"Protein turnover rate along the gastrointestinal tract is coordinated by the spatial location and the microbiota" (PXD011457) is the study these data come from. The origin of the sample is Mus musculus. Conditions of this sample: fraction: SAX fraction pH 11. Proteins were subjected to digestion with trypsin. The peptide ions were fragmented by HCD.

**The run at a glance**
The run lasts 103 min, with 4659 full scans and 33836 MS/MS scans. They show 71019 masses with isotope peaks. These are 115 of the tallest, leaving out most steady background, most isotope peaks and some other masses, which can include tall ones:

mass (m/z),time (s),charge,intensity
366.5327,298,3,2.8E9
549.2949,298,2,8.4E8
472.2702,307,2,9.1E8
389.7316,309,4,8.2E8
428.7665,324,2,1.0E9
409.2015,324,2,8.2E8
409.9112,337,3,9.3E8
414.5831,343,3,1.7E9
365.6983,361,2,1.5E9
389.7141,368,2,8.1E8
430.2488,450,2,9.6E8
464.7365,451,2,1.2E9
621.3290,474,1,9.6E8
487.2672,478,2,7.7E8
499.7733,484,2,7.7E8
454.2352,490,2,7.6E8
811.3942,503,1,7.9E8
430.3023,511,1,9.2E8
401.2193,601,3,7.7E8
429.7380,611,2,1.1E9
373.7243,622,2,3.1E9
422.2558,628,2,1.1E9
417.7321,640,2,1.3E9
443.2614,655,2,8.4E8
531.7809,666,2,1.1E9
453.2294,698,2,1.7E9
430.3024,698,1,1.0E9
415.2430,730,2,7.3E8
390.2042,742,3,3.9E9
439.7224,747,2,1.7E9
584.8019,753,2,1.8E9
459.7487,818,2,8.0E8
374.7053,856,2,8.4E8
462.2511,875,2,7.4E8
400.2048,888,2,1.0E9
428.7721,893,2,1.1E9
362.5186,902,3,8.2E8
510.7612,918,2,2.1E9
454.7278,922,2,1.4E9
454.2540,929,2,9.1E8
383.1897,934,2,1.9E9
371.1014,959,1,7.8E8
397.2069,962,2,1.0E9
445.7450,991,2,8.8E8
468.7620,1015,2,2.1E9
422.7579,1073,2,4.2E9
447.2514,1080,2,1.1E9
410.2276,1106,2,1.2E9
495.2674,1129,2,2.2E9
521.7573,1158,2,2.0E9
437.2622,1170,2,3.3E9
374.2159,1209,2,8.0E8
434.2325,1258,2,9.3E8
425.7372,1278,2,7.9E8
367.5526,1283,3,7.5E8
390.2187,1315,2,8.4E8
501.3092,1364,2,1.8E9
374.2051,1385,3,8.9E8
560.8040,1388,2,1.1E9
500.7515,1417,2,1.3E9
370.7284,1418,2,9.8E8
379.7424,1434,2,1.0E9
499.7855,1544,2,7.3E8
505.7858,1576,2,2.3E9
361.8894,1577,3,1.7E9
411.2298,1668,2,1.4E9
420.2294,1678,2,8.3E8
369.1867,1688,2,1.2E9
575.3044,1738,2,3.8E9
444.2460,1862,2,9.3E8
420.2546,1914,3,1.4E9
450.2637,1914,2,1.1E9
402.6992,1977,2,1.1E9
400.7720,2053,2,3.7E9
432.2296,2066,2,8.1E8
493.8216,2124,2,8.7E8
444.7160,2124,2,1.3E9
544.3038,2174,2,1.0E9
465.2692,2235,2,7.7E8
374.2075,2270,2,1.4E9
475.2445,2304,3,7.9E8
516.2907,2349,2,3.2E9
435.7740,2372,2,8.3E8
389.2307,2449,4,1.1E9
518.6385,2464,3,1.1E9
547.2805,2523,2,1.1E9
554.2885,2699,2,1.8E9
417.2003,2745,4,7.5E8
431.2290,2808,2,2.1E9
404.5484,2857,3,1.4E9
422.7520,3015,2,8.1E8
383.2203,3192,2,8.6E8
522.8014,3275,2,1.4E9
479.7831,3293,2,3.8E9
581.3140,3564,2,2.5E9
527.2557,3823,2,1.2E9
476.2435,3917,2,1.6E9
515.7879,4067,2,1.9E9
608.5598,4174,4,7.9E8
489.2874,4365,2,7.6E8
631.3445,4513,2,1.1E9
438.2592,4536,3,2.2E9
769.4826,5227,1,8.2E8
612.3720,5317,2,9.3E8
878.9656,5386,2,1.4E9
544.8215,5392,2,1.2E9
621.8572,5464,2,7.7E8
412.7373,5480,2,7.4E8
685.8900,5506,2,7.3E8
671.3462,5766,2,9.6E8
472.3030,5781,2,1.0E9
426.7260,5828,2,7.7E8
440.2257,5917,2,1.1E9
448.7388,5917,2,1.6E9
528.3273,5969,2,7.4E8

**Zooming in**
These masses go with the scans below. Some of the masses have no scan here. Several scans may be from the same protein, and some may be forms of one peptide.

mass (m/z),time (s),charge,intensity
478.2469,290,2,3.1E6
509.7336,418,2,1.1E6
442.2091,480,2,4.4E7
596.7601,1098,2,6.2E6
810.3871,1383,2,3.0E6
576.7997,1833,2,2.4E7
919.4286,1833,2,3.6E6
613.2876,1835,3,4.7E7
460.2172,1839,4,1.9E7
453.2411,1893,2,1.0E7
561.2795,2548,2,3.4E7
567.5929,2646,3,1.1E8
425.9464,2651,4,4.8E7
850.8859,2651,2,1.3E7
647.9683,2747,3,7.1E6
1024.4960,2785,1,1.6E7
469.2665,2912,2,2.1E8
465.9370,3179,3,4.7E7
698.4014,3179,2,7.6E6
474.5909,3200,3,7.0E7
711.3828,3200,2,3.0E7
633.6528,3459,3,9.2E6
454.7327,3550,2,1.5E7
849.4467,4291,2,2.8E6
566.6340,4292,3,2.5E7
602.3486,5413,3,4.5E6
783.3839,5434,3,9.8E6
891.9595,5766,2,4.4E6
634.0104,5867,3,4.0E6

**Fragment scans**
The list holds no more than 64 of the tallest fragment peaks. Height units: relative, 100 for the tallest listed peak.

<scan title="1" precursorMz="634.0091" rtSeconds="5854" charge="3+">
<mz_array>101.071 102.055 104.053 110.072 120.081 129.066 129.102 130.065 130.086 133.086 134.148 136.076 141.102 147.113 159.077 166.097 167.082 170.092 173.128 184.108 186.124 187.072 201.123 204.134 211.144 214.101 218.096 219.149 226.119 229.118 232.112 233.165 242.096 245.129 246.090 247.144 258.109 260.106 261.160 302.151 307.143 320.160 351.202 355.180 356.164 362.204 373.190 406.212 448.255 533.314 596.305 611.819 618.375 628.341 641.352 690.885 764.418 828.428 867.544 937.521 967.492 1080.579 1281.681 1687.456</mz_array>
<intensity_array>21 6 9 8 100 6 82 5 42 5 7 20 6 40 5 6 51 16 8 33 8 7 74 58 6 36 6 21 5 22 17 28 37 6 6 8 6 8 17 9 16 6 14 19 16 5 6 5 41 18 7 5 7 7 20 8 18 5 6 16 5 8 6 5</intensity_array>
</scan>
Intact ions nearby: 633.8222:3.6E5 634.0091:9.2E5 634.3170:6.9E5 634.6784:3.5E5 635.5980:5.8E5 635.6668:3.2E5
Top candidate: QMIFVTDKGRYLPFGK
Estimated confidence: 99%
Alternative assignments: none
From: Zymogen granule membrane protein 16 (Zg16, Q8K0C5)
Peak assignments: {"immonium F": 120.081, "y1-H2O": 129.102, "int. VT": 201.123, "y2": 204.134, "y1-NH3": 130.086, "y4": 448.255, "y1": 147.113, "b2-H2O": 242.096, "int. IF-CO": 233.165, "a1": 101.071, "int. FV-CO": 219.149, "y11++": 641.352, "immonium Y": 136.076, "b3-H2O": 355.180, "y13++": 764.418, "y9++": 533.314, "a2": 232.112, "int. IF": 261.160, "b3-NH3": 356.164, "y8": 937.521, "y3": 351.202, "immonium M": 104.053, "int. PFG": 302.151, "y12++": 690.885, "int. FV": 247.144, "b2": 260.106, "int. VT-CO": 173.128, "y2-H2O": 186.124, "int. MI": 245.129, "int. LP": 211.144, "b3": 373.190}

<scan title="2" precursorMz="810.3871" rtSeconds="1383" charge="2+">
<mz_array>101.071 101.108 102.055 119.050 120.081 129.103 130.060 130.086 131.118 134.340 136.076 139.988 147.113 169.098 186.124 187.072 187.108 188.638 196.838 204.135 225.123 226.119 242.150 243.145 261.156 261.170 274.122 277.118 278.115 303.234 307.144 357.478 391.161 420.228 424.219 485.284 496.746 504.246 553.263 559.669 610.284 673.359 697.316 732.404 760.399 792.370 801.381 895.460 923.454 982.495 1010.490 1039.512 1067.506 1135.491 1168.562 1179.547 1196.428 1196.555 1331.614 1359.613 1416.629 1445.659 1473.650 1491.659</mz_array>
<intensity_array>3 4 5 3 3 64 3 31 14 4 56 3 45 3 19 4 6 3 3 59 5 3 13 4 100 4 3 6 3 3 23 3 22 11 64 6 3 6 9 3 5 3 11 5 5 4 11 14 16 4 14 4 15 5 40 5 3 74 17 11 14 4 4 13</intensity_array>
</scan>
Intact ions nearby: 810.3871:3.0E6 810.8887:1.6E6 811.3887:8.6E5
Top candidate: IQSRTSSYSGEYGGK
Estimated confidence: 99%
Alternative assignments: none
From: Zymogen granule membrane protein 16 (Zg16, Q8K0C5)
Peak assignments: {"y3": 261.156, "b11": 1196.555, "y4": 424.219, "y1-H2O": 129.103, "y2": 204.135, "immonium Y": 136.076, "y1": 147.113, "a11": 1168.562, "y1-NH3": 130.086, "y2-H2O": 186.124, "b8": 923.454, "b10": 1067.506, "b9": 1010.490, "a8": 895.460, "b13": 1416.629, "b2": 242.150, "precursor-H2O++": 801.381, "b12": 1359.613, "y7": 697.316, "y5": 553.263, "y2-NH3": 187.108, "b4": 485.284, "y6": 610.284, "b7": 760.399, "y11": 1135.491, "b2-NH3": 225.123, "immonium E": 102.055, "a7": 732.404, "a9": 982.495, "immonium K": 101.108, "a10": 1039.512, "y3-H2O": 243.145, "b14": 1473.650, "a14": 1445.659, "int. GE": 187.072, "b6": 673.359, "immonium Q": 101.071, "b9-H2O++": 496.746, "int. YGG": 278.115}

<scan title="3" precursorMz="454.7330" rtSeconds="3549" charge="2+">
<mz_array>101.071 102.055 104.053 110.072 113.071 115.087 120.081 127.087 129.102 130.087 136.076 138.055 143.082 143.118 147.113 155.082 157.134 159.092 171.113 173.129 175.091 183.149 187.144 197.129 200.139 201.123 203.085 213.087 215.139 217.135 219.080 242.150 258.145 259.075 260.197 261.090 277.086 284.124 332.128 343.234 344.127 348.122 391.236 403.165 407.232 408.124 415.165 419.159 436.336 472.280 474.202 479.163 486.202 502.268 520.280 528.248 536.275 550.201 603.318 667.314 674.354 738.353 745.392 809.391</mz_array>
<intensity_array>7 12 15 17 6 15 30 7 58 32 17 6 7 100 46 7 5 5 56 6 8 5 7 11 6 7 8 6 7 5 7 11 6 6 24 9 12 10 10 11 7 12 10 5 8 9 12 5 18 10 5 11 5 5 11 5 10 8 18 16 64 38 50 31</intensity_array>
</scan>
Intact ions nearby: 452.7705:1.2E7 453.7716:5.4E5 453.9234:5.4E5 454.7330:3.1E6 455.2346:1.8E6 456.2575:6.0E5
Top candidate: VAAM(+15.99)EMLK
Estimated confidence: 75%
Alternative assignments: VAAMEM(+15.99)LK, 20%
The site of the modification is ambiguous.
From: Unconventional myosin-Id (Myo1d, Q5SYD0)
Peak assignments (best match): {"a2": 143.118, "y6-CH4SO": 674.354, "y1-H2O": 129.102, "b2": 171.113, "y7-CH4SO": 745.392, "y1": 147.113, "y6": 738.353, "y1-NH3": 130.087, "y7": 809.391, "y2": 260.197, "y5-CH4SO": 603.318, "y5": 667.314, "immonium M": 104.053, "int. AM(+15.99)E": 348.122, "immonium E": 102.055, "b3": 242.150, "int. AM(+15.99)EM": 479.163, "y4": 520.280, "y3": 391.236, "int. M(+15.99)EM": 408.124, "int. AAM(+15.99)E": 419.159, "y4-H2O": 502.268}

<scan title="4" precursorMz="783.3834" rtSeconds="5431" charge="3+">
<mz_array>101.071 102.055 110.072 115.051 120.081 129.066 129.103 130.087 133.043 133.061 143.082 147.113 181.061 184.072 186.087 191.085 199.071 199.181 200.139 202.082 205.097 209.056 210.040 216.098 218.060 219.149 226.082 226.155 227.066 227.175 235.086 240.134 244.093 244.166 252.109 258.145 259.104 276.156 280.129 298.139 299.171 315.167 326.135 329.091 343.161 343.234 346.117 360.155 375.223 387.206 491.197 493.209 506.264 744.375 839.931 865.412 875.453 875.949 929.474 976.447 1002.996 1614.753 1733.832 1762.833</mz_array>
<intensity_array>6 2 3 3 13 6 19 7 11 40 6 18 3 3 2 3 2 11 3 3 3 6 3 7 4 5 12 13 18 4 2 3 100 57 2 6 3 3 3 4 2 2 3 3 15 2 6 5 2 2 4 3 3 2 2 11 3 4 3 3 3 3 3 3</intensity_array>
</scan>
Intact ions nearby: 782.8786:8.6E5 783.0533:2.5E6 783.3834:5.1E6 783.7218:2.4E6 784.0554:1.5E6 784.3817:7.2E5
Top candidate: DQVFGSNLANLC(+57.02)QREN(+0.98)GTVPK
Estimated confidence: 50%
Alternative assignments: DQVFGSNLANLC(+57.02)QRENGTVPK with an M+1 precursor, 25%; DQVFGSNLAN(+0.98)LC(+57.02)QRENGTVPK, 10%; none of these, 15%
A deamidated peptide is hard to tell from a heavier isotope of the unmodified one.
From: Rho GTPase-activating protein 12 (Arhgap12, Q8C0D4)
Peak assignments (best match): {"b2": 244.093, "y2": 244.166, "y1-H2O": 129.103, "y1": 147.113, "b2-NH3": 227.066, "b3": 343.161, "y2-H2O": 226.155, "immonium F": 120.081, "b2-H2O": 226.082, "immonium C(cam)": 133.043, "y1-NH3": 130.087, "a2": 216.098, "immonium Q": 101.071, "int. GTV": 258.145, "y9-H2O++": 506.264, "int. GTV-H2O": 240.134, "int. SN-H2O": 184.072, "int. FG": 205.097, "b3-NH3": 326.135, "int. SN": 202.082, "int. GSN": 259.104, "y3": 343.234, "a3": 315.167, "immonium E": 102.055, "int. NLA": 299.171, "int. AN": 186.087}

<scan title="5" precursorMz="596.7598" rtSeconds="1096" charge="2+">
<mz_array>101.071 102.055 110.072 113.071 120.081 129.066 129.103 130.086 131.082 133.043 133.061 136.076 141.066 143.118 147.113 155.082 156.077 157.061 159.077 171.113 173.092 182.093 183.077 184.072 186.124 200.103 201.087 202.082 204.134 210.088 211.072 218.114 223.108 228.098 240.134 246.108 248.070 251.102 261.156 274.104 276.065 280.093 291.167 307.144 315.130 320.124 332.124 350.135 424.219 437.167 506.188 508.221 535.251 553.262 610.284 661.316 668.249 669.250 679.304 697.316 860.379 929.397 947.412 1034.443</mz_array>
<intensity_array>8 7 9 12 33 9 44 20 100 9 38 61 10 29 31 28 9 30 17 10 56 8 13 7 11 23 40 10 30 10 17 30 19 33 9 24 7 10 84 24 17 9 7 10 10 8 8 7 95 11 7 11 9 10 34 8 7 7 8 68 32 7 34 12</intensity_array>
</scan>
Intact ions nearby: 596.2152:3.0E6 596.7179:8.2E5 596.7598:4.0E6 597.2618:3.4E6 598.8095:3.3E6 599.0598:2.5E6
Compared with scan 2, the neutral mass is about 427.25 Da lighter. The peaks in common include that scan's y1, y2, y3, y4, y5, y6 and y7. Shifted by that mass: scan 2's b6 to 246.108 (b2 here).
Top candidate: (+57.02)-TSSYSGEYGGK
Estimated confidence: 85%
Alternative assignments: none of these, 15%
From: Zymogen granule membrane protein 16 (Zg16, Q8K0C5)
Peak assignments: {"a1": 131.082, "y4": 424.219, "y3": 261.156, "y7": 697.316, "immonium Y": 136.076, "y1-H2O": 129.103, "y6": 610.284, "y9": 947.412, "b2-H2O": 228.098, "y8": 860.379, "y1": 147.113, "y2": 204.134, "a2": 218.114, "int. SGE": 274.104, "b2": 246.108, "y1-NH3": 130.086, "int. SY-CO": 223.108, "b1": 159.077, "y10": 1034.443, "y2-H2O": 186.124, "int. YSGE": 437.167, "y5": 553.262, "b3-H2O": 315.130, "int. SY": 251.102, "y5-H2O": 535.251, "y7-H2O": 679.304, "int. GEY-H2O": 332.124, "int. GEY": 350.135, "y9-H2O": 929.397, "immonium E": 102.055}

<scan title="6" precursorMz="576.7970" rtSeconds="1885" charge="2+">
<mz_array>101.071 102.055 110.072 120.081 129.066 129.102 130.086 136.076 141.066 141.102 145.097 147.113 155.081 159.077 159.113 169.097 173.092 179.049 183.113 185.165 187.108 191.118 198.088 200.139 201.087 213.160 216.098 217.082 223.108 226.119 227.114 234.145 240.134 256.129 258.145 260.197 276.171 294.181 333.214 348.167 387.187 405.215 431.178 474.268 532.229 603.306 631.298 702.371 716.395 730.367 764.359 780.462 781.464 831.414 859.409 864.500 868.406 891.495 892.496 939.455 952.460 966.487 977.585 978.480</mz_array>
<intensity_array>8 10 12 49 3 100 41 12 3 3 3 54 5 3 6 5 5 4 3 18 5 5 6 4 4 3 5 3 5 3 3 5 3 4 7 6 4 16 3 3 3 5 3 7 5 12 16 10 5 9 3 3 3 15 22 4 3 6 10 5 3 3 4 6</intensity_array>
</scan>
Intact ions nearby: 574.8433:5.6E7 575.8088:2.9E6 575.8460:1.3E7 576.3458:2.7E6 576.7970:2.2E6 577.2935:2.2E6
Top candidate: SRGC(+57.02)AVVEFK
Estimated confidence: 80%
Alternative assignments: none of these, 20%
From: Heterogeneous nuclear ribonucleoprotein M (Hnrnpm, Q9D0E1), if the peptide is right
Peak assignments: {"y1-H2O": 129.102, "y1": 147.113, "immonium F": 120.081, "y1-NH3": 130.086, "b8": 859.409, "b6": 631.298, "y2": 294.181, "a8": 831.414, "a6": 603.306, "a7": 702.371, "immonium E": 102.055, "b7": 730.367, "b5": 532.229, "y3-H2O": 405.215, "y2-H2O": 276.171, "b2-NH3": 227.114}

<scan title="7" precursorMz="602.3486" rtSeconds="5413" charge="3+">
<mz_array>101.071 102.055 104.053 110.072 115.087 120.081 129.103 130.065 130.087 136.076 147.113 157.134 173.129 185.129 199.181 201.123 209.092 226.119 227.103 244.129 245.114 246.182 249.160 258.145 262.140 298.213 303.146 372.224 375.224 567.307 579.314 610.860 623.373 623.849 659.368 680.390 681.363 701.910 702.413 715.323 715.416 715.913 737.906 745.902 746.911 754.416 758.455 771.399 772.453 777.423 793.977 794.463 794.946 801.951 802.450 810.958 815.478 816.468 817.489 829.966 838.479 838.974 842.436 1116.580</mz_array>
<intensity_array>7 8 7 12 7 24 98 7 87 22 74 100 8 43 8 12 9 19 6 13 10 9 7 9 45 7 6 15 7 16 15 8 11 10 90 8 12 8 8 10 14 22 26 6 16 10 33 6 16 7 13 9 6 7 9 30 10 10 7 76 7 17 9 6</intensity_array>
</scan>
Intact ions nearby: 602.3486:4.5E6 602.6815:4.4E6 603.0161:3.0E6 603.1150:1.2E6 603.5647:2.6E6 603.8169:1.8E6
Top candidate: ALLYRTVATGRDIIDK
Estimated confidence: 99%
Alternative assignments: none
From: Unconventional myosin-Id (Myo1d, Q5SYD0)
Peak assignments: {"a2": 157.134, "y1-H2O": 129.103, "b12++": 659.368, "y1-NH3": 130.087, "b15++": 829.966, "y1": 147.113, "y2": 262.140, "b2": 185.129, "y14++": 810.958, "b13++": 715.913, "immonium Y": 136.076, "b14++": 772.453, "y2-H2O": 244.129, "int. TV": 201.123, "y13++": 754.416, "y2-NH3": 245.114, "y14-NH3++": 802.450, "int. TV-CO": 173.129, "y14-H2O++": 801.951, "y3": 375.224, "b7": 817.489, "b3": 298.213, "y13-NH3++": 745.902}

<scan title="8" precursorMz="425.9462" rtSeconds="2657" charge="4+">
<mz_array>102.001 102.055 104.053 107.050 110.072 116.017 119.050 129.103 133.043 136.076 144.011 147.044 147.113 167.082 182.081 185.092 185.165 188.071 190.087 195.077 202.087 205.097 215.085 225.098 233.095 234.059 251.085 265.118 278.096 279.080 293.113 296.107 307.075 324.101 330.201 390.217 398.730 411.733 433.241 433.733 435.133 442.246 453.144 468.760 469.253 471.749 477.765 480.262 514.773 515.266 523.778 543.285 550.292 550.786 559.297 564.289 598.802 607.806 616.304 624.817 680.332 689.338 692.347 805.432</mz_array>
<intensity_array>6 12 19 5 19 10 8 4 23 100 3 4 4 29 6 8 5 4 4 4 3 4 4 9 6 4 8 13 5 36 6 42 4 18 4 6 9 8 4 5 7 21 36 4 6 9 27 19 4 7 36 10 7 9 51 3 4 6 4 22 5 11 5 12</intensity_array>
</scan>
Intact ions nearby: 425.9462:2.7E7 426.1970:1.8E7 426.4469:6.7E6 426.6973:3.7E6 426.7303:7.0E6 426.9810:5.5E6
Top candidate: C(+57.02)YEMASHLRRSQY
Estimated confidence: 99%
Alternative assignments: none
From: Profilin-1 (Pfn1, P62962)
Peak assignments: {"immonium Y": 136.076, "y9++": 559.297, "a2": 296.107, "b3": 453.144, "y8++": 523.778, "a1": 133.043, "y10++": 624.817, "immonium H": 110.072, "immonium M": 104.053, "y7++": 480.262, "b2": 324.101, "y6-NH3": 805.432, "immonium E": 102.055, "y11++": 689.338, "y9-NH3++": 550.786, "int. SH": 225.098, "y7-NH3++": 471.749, "y6++": 411.733, "y8-NH3++": 515.266, "y9-H2O++": 550.292, "b3-H2O": 435.133, "y1": 182.081, "y2-NH3": 293.113, "y5-NH3": 692.347, "y11-H2O++": 680.332, "y8-H2O++": 514.773, "y10-NH3++": 616.304}

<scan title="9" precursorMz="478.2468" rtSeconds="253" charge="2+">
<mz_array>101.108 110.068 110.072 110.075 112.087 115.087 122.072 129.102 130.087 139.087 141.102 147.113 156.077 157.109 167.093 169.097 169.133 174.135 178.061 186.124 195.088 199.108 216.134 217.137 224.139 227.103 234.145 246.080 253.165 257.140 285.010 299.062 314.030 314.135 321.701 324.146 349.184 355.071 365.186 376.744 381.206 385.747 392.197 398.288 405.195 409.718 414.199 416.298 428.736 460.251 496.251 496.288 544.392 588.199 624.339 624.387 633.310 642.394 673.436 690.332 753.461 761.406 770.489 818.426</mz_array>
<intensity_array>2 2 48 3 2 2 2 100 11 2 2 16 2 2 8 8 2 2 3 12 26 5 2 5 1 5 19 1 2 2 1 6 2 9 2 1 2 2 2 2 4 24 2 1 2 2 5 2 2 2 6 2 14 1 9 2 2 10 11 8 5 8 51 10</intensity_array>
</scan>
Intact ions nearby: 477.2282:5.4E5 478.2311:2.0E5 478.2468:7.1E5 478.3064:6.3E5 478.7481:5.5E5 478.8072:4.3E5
Top candidate: HGHFSSRK
Estimated confidence: 85%
Alternative assignments: none of these, 15%
From: Unconventional myosin-Id (Myo1d, Q5SYD0)
Peak assignments: {"y1-H2O": 129.102, "immonium H": 110.072, "b2": 195.088, "y1": 147.113, "y1-NH3": 130.087, "y7": 818.426, "b3-H2O": 314.135, "a2": 167.093, "y6": 761.406, "y6++": 381.206, "y4-NH3": 460.251, "y7++": 409.718, "immonium K": 101.108, "b7++": 405.195, "immonium R-NH3": 112.087}

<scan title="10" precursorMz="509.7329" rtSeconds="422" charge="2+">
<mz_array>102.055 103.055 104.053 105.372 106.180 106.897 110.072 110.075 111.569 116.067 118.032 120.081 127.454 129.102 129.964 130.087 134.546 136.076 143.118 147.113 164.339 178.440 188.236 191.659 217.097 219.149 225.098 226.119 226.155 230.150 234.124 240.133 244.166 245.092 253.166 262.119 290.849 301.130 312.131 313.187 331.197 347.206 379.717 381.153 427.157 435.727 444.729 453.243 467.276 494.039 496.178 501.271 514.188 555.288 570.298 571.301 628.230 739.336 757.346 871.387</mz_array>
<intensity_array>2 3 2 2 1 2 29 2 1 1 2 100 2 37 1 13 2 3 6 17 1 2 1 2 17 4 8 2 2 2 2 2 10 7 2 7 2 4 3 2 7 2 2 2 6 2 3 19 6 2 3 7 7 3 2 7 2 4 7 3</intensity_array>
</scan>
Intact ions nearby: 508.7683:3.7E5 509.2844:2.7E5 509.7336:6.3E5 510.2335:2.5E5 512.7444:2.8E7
Top candidate: FNSDSHSPK
Estimated confidence: 99%
Alternative assignments: none
From: Rho GTPase-activating protein 12 (Arhgap12, Q8C0D4)
Peak assignments: {"immonium F": 120.081, "y1-H2O": 129.102, "immonium H": 110.072, "y1": 147.113, "y1-NH3": 130.087, "y2": 244.166, "int. SH": 225.098, "y3": 331.197, "y7": 757.346, "b2": 262.119, "b2-NH3": 245.092, "int. SDSH": 427.157, "y7-H2O": 739.336, "int. SHS": 312.131, "y8": 871.387, "y5": 555.288, "y2-H2O": 226.155, "a2": 234.124, "y3-H2O": 313.187, "y4-NH3++": 226.119}

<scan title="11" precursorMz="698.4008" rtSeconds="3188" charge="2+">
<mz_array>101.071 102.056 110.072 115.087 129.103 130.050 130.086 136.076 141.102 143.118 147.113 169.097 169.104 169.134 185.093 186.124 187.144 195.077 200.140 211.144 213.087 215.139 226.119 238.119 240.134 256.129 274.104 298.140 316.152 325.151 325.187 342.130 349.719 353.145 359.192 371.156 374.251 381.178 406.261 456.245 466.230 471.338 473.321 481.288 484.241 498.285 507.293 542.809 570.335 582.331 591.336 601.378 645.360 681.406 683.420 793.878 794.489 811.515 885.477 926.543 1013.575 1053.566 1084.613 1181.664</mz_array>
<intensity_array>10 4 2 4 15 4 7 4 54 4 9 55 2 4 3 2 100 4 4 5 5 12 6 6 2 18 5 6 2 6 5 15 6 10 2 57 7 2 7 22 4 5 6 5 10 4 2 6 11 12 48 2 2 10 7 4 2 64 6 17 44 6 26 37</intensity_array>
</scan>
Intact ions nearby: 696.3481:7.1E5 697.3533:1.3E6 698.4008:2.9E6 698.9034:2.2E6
Top candidate: TIPASDLPQVRAK
Estimated confidence: 99%
Alternative assignments: none
From: Unconventional myosin-Id (Myo1d, Q5SYD0)
Peak assignments: {"a2": 187.144, "y7": 811.515, "int. PASD": 371.156, "int. PA": 169.097, "int. PA-CO": 141.102, "y11++": 591.336, "y9": 1013.575, "y11": 1181.664, "y10": 1084.613, "int. PAS": 256.129, "y8": 926.543, "y1-H2O": 129.103, "b2": 215.139, "y11-H2O++": 582.331, "immonium Q": 101.071, "int. PASDL": 484.241, "y6-NH3": 681.406, "y1": 147.113, "y1-NH3": 130.086, "y3": 374.251, "y7++": 406.261, "y6++": 349.719, "y4": 473.321, "int. PAS-H2O": 238.119, "int. SDL-H2O": 298.140, "int. PQ": 226.119, "y10++": 542.809, "int. PQVR": 481.288, "int. IP": 211.144, "int. ASD": 274.104, "int. PQV": 325.187, "y9-H2O++": 498.285, "y2-H2O": 200.140, "int. SDL": 316.152, "y5": 601.378, "y7-NH3": 794.489, "y9++": 507.293}

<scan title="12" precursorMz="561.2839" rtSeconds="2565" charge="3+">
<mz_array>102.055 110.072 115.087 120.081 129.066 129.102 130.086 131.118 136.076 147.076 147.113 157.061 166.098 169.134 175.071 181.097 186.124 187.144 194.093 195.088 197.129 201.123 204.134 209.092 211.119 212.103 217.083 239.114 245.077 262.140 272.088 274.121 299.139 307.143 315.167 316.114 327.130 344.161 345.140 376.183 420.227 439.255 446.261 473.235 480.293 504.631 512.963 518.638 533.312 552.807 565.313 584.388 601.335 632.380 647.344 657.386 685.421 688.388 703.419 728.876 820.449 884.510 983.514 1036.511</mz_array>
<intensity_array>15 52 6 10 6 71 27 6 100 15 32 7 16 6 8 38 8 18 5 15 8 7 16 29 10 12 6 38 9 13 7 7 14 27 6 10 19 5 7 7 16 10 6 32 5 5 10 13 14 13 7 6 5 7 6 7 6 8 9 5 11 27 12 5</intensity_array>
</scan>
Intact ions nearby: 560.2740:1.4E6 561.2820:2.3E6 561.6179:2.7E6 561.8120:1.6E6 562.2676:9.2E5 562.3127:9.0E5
Top candidate: EPYYVRC(+57.02)IKPNDK
Estimated confidence: 99%
Alternative assignments: none
From: Unconventional myosin-Id (Myo1d, Q5SYD0)
Peak assignments: {"immonium Y": 136.076, "y1-H2O": 129.102, "y1": 147.113, "y4": 473.235, "b2-H2O": 209.092, "y1-NH3": 130.086, "int. PND": 327.130, "a1": 102.055, "y2": 262.140, "y3": 376.183, "y9++": 565.313, "y5": 601.335}
Probably mixed in: SSDEAVILC(+57.02)K, charge 2, m/z 561.28; its peaks: b2 175.071, y2 307.143, y3 420.227, y4 533.312, y5 632.380, y6 703.419

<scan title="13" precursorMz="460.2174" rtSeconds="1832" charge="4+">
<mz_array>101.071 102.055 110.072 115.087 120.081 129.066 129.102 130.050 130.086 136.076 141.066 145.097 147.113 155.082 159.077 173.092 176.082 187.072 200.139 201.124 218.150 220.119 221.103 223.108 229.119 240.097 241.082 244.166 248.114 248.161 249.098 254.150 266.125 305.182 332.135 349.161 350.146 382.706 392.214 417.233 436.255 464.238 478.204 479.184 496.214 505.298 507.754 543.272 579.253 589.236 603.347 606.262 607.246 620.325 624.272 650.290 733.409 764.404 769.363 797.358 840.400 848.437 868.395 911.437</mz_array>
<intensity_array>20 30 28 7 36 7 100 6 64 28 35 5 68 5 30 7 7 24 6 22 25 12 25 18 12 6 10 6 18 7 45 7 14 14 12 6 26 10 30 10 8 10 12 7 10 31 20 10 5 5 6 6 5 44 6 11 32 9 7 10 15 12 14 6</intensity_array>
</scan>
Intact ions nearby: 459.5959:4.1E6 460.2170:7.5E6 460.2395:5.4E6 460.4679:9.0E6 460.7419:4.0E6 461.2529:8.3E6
Top candidate: QHTEQEASYGRDAFAK
Estimated confidence: 99%
Alternative assignments: none
From: Unconventional myosin-Id (Myo1d, Q5SYD0)
Peak assignments: {"y1-H2O": 129.102, "y1": 147.113, "y1-NH3": 130.086, "b2-NH3": 249.098, "immonium F": 120.081, "int. AS-H2O": 141.066, "int. AS": 159.077, "immonium E": 102.055, "immonium H": 110.072, "immonium Y": 136.076, "b3-NH3": 350.146, "y2": 218.150, "int. DA": 187.072, "y2-NH3": 201.124, "a1": 101.071, "y9++": 507.754, "b2-H2O": 248.114, "b2": 266.125, "b4-H2O": 478.204, "b4": 496.214, "y7++": 382.706, "y8++": 464.238, "y10++": 543.272, "y7": 764.404, "y4": 436.255, "b4-NH3": 479.184, "b3-H2O": 349.161, "b5-H2O": 606.262, "b4-NH3++": 240.097, "y2-H2O": 200.139, "b5": 624.272, "b5-NH3": 607.246}

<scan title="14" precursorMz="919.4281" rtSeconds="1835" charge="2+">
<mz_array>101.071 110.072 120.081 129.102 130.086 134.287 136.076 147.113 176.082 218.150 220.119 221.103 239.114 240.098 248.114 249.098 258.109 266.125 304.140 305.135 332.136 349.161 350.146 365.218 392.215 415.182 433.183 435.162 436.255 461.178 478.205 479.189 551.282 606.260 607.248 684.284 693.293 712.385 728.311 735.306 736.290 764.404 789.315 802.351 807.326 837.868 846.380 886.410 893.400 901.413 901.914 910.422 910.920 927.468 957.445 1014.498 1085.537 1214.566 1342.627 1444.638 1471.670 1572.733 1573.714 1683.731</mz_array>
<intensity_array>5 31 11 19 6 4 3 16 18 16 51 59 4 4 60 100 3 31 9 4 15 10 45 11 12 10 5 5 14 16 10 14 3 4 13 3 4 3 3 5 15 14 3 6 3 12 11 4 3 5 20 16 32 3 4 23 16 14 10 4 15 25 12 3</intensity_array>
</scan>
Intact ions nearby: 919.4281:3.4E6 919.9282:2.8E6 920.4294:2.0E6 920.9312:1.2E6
Same neutral mass as scan 13, in a different charge state and at about the same time. Shared peaks include scan 13's b2, y1, y2, y4 and y7.
Top candidate: QHTEQEASYGRDAFAK
Estimated confidence: 99%
Alternative assignments: none
From: Unconventional myosin-Id (Myo1d, Q5SYD0)
Peak assignments: {"b2-NH3": 249.098, "b2-H2O": 248.114, "int. HT-H2O": 221.103, "b3-NH3": 350.146, "precursor-NH3++": 910.920, "b2": 266.125, "immonium H": 110.072, "y14": 1572.733, "y9": 1014.498, "y1-H2O": 129.102, "y2": 218.150, "y10": 1085.537, "precursor-H2O++": 910.422, "y1": 147.113, "b6-NH3": 736.290, "y13": 1471.670, "y7": 764.404, "y4": 436.255, "b4-NH3": 479.189, "b5-NH3": 607.248, "b15-NH3++": 837.868, "b15++": 846.380, "immonium F": 120.081, "y3": 365.218, "y12": 1342.627, "b4-H2O": 478.205, "b3-H2O": 349.161, "y1-NH3": 130.086, "b6-H2O": 735.306, "a1": 101.071, "int. EQ-H2O": 240.098, "b5-H2O": 606.260, "int. HT": 239.114, "b12-NH3++": 693.293, "immonium Y": 136.076, "y8": 927.468, "y5": 551.282, "b7-NH3": 807.326, "int. EQ": 258.109, "b13-H2O++": 728.311}

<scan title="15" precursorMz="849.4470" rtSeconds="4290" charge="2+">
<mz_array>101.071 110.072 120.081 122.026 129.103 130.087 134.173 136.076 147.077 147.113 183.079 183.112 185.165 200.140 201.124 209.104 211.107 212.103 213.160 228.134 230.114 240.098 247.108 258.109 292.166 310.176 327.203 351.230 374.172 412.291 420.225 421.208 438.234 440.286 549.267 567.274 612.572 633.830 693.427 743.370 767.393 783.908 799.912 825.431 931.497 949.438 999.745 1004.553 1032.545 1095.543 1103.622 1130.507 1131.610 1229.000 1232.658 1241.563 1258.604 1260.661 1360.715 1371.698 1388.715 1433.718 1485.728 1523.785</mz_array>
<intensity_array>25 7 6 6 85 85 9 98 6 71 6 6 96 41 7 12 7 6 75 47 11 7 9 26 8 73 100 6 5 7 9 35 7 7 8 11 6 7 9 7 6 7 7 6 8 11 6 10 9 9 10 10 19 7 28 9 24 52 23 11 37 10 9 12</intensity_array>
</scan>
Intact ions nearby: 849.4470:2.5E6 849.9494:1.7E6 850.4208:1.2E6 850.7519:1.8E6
Top candidate: VLNIYGRDTVEQYK
Estimated confidence: 99%
Alternative assignments: none
From: Unconventional myosin-Id (Myo1d, Q5SYD0)
Peak assignments: {"b3": 327.203, "immonium Y": 136.076, "a2": 185.165, "y1-H2O": 129.103, "y1-NH3": 130.087, "b2": 213.160, "y2": 310.176, "y1": 147.113, "b11": 1260.661, "int. LN": 228.134, "int. LN-CO": 200.140, "b12": 1388.715, "y3-NH3": 421.208, "a11": 1232.658, "int. EQ": 258.109, "immonium Q": 101.071, "y10": 1258.604, "a12": 1360.715, "b10": 1131.610, "y11": 1371.698, "y4": 567.274, "int. EQ-CO": 230.114, "a10": 1103.622, "a9": 1004.553, "y9": 1095.543, "y12": 1485.728, "y3-H2O": 420.225, "b9": 1032.545, "b8": 931.497, "y4-H2O": 549.267, "y2-H2O": 292.166, "a4": 412.291, "b4": 440.286, "int. EQ-H2O": 240.098, "y3": 438.234, "y12++": 743.370, "int. TV": 201.124, "y13++": 799.912, "int. TV-H2O": 183.112, "y6": 767.393}

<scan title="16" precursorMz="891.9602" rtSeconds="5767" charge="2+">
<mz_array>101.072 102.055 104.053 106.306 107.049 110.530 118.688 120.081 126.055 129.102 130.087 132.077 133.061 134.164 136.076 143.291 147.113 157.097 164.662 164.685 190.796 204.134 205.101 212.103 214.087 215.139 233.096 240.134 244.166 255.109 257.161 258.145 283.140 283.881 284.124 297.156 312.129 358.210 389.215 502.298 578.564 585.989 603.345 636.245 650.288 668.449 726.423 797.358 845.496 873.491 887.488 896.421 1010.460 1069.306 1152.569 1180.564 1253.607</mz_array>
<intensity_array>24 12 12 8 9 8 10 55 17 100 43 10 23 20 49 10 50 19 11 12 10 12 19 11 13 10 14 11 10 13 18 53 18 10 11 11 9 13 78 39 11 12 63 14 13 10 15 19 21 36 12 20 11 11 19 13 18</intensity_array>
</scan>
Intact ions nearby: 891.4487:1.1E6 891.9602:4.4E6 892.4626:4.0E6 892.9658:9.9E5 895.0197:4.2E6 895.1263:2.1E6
Top candidate: (+57.02)-DRSSFFVNGLTLGGQK
Estimated confidence: 30%
Alternative assignments: D(+57.02)RSSFFVNGLTLGGQK, 10%; none of these, 60%
The site of the modification is ambiguous.
From: Profilin-1 (Pfn1, P62962), if the peptide is right
Peak assignments (best match): {"y1-H2O": 129.102, "y4": 389.215, "y6": 603.345, "immonium F": 120.081, "y2-NH3": 258.145, "y1": 147.113, "y1-NH3": 130.087, "y5": 502.298, "immonium Q": 101.072, "b7": 896.421, "b6": 797.358, "y2-H2O": 257.161, "b10": 1180.564, "b5": 650.288, "y9": 887.488, "b8": 1010.460, "b2-NH3": 312.129}

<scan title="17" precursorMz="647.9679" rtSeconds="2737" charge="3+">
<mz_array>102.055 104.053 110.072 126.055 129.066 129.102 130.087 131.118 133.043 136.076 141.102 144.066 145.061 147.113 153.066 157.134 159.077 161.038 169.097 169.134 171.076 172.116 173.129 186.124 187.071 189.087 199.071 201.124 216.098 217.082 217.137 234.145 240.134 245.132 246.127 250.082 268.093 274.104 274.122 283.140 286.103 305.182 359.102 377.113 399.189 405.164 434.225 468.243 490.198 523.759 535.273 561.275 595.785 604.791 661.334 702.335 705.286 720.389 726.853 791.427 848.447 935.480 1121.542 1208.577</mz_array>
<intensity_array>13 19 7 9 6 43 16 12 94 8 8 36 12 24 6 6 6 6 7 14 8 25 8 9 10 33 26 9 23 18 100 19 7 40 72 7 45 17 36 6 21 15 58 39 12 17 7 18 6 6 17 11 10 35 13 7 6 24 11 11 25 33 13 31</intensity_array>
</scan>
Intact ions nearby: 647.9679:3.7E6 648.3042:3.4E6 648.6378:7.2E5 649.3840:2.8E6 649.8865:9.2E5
Top candidate: DTC(+57.02)IMISGESGAGKTEASK
Estimated confidence: 99%
Alternative assignments: none
From: Unconventional myosin-Id (Myo1d, Q5SYD0)
Peak assignments: {"int. IM-CO": 217.137, "immonium C(cam)": 133.043, "int. C(+57.02)I-CO": 246.127, "b3-H2O": 359.102, "y1-H2O": 129.102, "int. IM": 245.132, "b3": 377.113, "int. C(+57.02)I": 274.122, "y13++": 604.791, "y10": 935.480, "a2": 189.087, "y13": 1208.577, "b2-H2O": 199.071, "y9": 848.447, "y7": 720.389, "y1": 147.113, "int. SGA": 216.098, "y2": 234.145, "immonium M": 104.053, "y10++": 468.243, "b2": 217.082, "y5": 535.273, "int. SGE": 274.104, "int. C(+57.02)IM": 405.164, "y1-NH3": 130.087, "y3": 305.182, "y14++": 661.334, "y12": 1121.542, "immonium E": 102.055, "int. SG": 145.061, "y8": 791.427, "y12++": 561.275, "y15++": 726.853, "y13-H2O++": 595.785, "int. GE": 187.071, "int. IS": 201.124, "int. GK": 186.124, "int. IS-CO": 173.129, "y4": 434.225, "b4": 490.198, "int. AS": 159.077, "y11-H2O++": 523.759, "int. GA": 129.066}

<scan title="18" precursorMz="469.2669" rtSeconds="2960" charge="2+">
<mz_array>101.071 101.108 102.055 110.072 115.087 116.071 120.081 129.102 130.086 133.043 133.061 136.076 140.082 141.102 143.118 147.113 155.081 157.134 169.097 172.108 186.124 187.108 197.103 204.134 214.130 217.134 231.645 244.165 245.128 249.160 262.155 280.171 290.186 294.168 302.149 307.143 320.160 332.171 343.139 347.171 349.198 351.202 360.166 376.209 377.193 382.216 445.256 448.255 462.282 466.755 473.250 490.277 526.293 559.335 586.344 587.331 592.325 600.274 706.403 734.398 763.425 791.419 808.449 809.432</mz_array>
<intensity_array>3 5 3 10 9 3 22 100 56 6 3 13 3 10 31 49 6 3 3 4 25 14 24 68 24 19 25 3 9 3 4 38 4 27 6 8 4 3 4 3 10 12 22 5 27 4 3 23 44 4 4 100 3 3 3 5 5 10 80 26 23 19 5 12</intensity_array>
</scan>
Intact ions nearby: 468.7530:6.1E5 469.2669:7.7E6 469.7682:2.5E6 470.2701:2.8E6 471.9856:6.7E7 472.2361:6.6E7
Compared with scan 1, this peptide measures about 962.49 Da lighter. Shared peaks include scan 1's y1, y2, y3 and y4.
Top candidate: GRYLPFGK
Estimated confidence: 99%
Alternative assignments: none
From: Zymogen granule membrane protein 16 (Zg16, Q8K0C5)
Peak assignments: {"b4": 490.277, "y1-H2O": 129.102, "a6": 706.403, "y2": 204.134, "y1-NH3": 130.086, "y1": 147.113, "a4": 462.282, "b3": 377.193, "b5++": 294.168, "b6": 734.398, "y2-H2O": 186.124, "b2-NH3": 197.103, "b2": 214.130, "a7": 763.425, "y4": 448.255, "immonium F": 120.081, "b3-NH3": 360.166, "b7": 791.419, "int. PF-CO": 217.134, "y2-NH3": 187.108, "immonium Y": 136.076, "y3": 351.202, "a3": 349.198, "int. PF": 245.128, "int. PFG": 302.149, "b5": 587.331, "immonium K": 101.108, "b4-NH3": 473.250, "a5": 559.335}

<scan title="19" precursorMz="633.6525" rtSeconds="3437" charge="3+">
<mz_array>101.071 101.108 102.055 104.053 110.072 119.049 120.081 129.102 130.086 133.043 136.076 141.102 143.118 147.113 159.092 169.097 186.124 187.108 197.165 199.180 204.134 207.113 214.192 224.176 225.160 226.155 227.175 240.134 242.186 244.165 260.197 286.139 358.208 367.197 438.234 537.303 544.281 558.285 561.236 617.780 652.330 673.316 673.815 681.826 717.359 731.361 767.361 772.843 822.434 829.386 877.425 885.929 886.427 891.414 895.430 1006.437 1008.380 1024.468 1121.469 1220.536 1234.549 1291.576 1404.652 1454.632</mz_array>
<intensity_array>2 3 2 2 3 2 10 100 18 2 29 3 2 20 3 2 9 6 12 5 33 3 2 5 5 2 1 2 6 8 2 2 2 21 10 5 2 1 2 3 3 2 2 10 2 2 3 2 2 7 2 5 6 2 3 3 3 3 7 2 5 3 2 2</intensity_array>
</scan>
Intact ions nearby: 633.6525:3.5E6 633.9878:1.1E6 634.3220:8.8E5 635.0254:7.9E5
Top candidate: KLIERC(+57.02)GFQDDVAYGK
Estimated confidence: 99%
Alternative assignments: none
From: Unconventional myosin-Id (Myo1d, Q5SYD0)
Peak assignments: {"y1-H2O": 129.102, "y2": 204.134, "immonium Y": 136.076, "y3": 367.197, "y1": 147.113, "y1-NH3": 130.086, "y4": 438.234, "b11++": 681.826, "immonium F": 120.081, "y2-H2O": 186.124, "y14++": 829.386, "y2-NH3": 187.108, "y15++ iso1": 886.427, "b2": 242.186, "int. LI-CO": 199.180, "b2-NH3": 225.160, "y15++": 885.929, "b2-H2O": 224.176, "y5": 537.303, "y9-H2O": 1024.468, "a1": 101.108, "y6": 652.330, "y7": 767.361, "a2": 214.192, "y13++": 772.843, "immonium C(cam)": 133.043, "immonium Q": 101.071, "b11-NH3++ iso1": 673.815, "b12++": 731.361, "b11-NH3++": 673.316, "immonium E": 102.055, "int. DVA": 286.139, "b9-NH3++": 558.285, "int. LI": 227.175}

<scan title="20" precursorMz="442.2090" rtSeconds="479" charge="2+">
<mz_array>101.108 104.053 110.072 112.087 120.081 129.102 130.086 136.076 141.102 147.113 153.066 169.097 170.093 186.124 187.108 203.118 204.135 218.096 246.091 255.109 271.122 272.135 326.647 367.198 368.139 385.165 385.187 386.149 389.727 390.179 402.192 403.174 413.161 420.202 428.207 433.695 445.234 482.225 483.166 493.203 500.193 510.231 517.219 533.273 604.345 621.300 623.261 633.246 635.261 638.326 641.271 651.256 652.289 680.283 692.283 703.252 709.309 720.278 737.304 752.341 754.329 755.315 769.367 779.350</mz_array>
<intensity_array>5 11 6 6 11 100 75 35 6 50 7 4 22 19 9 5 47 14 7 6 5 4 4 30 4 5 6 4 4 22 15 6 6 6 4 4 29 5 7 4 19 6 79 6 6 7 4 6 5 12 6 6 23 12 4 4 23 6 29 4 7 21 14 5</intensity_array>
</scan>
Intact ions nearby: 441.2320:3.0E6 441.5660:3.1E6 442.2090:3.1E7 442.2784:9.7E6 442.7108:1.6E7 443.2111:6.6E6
Top candidate: NMRDYGK
Estimated confidence: 99%
Alternative assignments: none
From: Unconventional myosin-Id (Myo1d, Q5SYD0)
Peak assignments: {"y1-H2O": 129.102, "b4": 517.219, "y1-NH3": 130.086, "y1": 147.113, "y2": 204.135, "immonium Y": 136.076, "y3": 367.198, "b6": 737.304, "a6": 709.309, "a5": 652.289, "b4-NH3": 500.193, "y2-H2O": 186.124, "b3": 402.192, "y6": 769.367, "a2": 218.096, "y5": 638.326, "b5": 680.283, "immonium M": 104.053, "y2-NH3": 187.108, "b2": 246.091, "y5-NH3": 621.300, "b6-NH3": 720.278, "immonium R-NH3": 112.087, "int. MRD": 403.174, "y6++": 385.187, "b3-NH3": 385.165, "y4": 482.225, "immonium K": 101.108, "y6-NH3": 752.341, "precursor-NH3++": 433.695, "int. RD": 272.135}

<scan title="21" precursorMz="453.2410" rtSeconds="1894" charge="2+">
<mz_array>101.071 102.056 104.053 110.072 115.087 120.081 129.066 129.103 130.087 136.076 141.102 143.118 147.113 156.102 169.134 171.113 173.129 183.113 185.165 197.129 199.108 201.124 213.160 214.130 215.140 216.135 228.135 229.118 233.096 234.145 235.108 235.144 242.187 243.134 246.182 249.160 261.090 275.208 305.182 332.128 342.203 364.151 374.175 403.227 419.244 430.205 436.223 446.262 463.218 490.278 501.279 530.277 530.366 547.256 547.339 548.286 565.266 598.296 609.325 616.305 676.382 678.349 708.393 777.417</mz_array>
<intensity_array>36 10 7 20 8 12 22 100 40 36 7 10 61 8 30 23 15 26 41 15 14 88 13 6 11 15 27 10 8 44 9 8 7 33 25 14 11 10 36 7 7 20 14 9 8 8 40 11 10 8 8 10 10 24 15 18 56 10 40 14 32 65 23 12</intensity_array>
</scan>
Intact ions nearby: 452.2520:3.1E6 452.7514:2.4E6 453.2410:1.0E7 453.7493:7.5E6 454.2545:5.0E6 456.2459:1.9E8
Top candidate: GAVIEMASK
Estimated confidence: 99%
Alternative assignments: none
From: Rho GTPase-activating protein 12 (Arhgap12, Q8C0D4)
Peak assignments: {"y1-H2O": 129.103, "y6": 678.349, "y1": 147.113, "y5": 565.266, "y2": 234.145, "y4": 436.223, "y1-NH3": 130.087, "a2": 101.071, "y3": 305.182, "b3": 228.135, "y5-H2O": 547.256, "b2": 129.066, "y2-H2O": 216.135, "int. IEM": 374.175, "y7": 777.417, "immonium E": 102.056, "int. VIE": 342.203, "immonium M": 104.053, "int. EMA": 332.128}

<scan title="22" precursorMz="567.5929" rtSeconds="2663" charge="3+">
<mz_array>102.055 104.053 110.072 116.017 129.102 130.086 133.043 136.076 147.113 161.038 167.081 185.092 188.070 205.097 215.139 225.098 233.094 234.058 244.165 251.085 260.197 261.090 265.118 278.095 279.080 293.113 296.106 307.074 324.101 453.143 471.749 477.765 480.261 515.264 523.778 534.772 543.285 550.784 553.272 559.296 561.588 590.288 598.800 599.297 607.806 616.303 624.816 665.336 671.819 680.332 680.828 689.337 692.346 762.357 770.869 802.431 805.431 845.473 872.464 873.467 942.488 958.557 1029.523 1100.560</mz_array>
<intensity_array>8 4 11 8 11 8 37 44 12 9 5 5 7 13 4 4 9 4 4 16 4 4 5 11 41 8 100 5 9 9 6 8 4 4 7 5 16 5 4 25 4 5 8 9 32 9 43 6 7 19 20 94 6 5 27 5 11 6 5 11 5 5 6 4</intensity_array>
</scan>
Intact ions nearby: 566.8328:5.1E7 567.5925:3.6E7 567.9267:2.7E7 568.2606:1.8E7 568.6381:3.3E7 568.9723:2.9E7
The same neutral mass as scan 8, at another charge and at about the same time. The peaks in common include scan 8's b2, b3, y7++, y8++, y9++, y10++ and y11++.
Top candidate: C(+57.02)YEMASHLRRSQY
Estimated confidence: 99%
Alternative assignments: none
From: Profilin-1 (Pfn1, P62962)
Peak assignments: {"a2": 296.106, "y11++": 689.337, "immonium Y": 136.076, "y10++": 624.816, "a1": 133.043, "y12++": 770.869, "y9++": 559.296, "y11-NH3++": 680.828, "y11-H2O++": 680.332, "immonium H": 110.072, "y6-NH3": 805.431, "b2": 324.101, "y10-NH3++": 616.303, "int. EM-CO": 233.094, "b3": 453.143, "y2-NH3": 293.113, "immonium E": 102.055, "y8++": 523.778, "y7-NH3++": 471.749, "y8-NH3": 1029.523, "y5-NH3": 692.346, "y9-NH3++": 550.784, "y12-NH3++": 762.357, "y7-NH3": 942.488, "immonium M": 104.053, "y9-NH3": 1100.560, "y4": 553.272, "y8-NH3++": 515.264, "int. SH": 225.098, "y7++": 480.261, "precursor-H2O+++": 561.588, "int. EM": 261.090}

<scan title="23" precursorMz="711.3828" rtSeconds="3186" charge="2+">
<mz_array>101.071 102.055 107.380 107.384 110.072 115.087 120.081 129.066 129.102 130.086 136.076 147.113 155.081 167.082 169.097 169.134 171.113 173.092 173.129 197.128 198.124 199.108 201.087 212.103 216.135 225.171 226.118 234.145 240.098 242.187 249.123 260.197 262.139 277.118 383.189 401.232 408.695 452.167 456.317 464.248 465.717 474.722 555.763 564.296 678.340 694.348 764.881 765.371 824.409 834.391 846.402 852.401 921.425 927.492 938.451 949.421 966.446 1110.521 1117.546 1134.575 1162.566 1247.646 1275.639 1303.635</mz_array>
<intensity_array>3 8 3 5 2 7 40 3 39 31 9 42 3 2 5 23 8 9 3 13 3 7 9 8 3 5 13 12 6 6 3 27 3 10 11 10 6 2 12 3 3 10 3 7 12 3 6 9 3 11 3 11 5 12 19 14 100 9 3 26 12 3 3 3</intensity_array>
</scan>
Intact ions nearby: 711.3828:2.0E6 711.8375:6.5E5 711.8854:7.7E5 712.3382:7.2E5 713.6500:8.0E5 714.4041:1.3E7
Top candidate: RLMYNSSNPVLK
Estimated confidence: 99%
Alternative assignments: none
From: Unconventional myosin-Id (Myo1d, Q5SYD0)
Peak assignments: {"b8": 966.446, "y1": 147.113, "y1-H2O": 129.102, "y1-NH3": 130.086, "y2": 260.197, "a10": 1134.575, "int. PV-CO": 169.134, "a8": 938.451, "b8-NH3": 949.421, "int. PV": 197.128, "b10": 1162.566, "b5": 678.340, "y4": 456.317, "b6++": 383.189, "b7": 852.401, "b7-H2O": 834.391, "b3": 401.232, "b8-H2O++": 474.722, "immonium Y": 136.076, "b6": 765.371, "int. NP": 212.103, "b4": 564.296, "y2-H2O": 242.187, "y11-H2O": 1247.646, "a7": 824.409}

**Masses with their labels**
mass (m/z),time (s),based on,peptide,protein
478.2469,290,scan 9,HGHFSSRK,Myo1d
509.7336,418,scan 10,FNSDSHSPK,Arhgap12
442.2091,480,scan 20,NMRDYGK,Myo1d
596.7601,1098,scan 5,(+57.02)-TSSYSGEYGGK,Zg16
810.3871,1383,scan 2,IQSRTSSYSGEYGGK,Zg16
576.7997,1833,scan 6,SRGC(+57.02)AVVEFK (uncertain),"Hnrnpm, if the peptide is right"
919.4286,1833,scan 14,QHTEQEASYGRDAFAK,Myo1d
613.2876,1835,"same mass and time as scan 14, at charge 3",QHTEQEASYGRDAFAK,Myo1d
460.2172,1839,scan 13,QHTEQEASYGRDAFAK,Myo1d
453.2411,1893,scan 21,GAVIEMASK,Arhgap12
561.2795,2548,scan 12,EPYYVRC(+57.02)IKPNDK,Myo1d
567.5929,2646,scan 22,C(+57.02)YEMASHLRRSQY,Pfn1
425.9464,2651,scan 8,C(+57.02)YEMASHLRRSQY,Pfn1
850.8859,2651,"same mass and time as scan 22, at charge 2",C(+57.02)YEMASHLRRSQY,Pfn1
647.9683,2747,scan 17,DTC(+57.02)IMISGESGAGKTEASK,Myo1d
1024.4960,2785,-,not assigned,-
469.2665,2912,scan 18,GRYLPFGK,Zg16
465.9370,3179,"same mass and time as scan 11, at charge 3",TIPASDLPQVRAK,Myo1d
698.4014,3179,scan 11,TIPASDLPQVRAK,Myo1d
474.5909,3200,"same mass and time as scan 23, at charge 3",RLMYNSSNPVLK,Myo1d
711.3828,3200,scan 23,RLMYNSSNPVLK,Myo1d
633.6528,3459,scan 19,KLIERC(+57.02)GFQDDVAYGK,Myo1d
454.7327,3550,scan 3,VAAM(+15.99)EMLK (site uncertain),Myo1d
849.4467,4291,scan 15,VLNIYGRDTVEQYK,Myo1d
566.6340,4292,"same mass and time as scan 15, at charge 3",VLNIYGRDTVEQYK,Myo1d
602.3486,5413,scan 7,ALLYRTVATGRDIIDK,Myo1d
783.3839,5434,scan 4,DQVFGSNLANLC(+57.02)QREN(+0.98)GTVPK (uncertain),Arhgap12
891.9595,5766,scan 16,(+57.02)-DRSSFFVNGLTLGGQK (only a guess),"Pfn1, if the peptide is right"
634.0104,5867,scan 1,QMIFVTDKGRYLPFGK,Zg16

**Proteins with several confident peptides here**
- Scans 1, 2, 5 and 18: 4 peptides of Zymogen granule membrane protein 16 (Zg16, Q8K0C5). These scans cover residues 19-33 and 107-122 of its 167 residues.
- Scans 3, 7, 9, 11, 12, 13, 14, 15, 17, 19, 20 and 23: 11 peptides of Unconventional myosin-Id (Myo1d, Q5SYD0). These scans cover residues 54-67, 95-113, 314-345, 482-489, 533-544, 583-595, 661-676, 752-758 and 791-811 of its 1006 residues.
- Scans 4, 10 and 21: 3 peptides of Rho GTPase-activating protein 12 (Arhgap12, Q8C0D4). These scans cover residues 157-165, 518-526 and 643-663 of its 838 residues.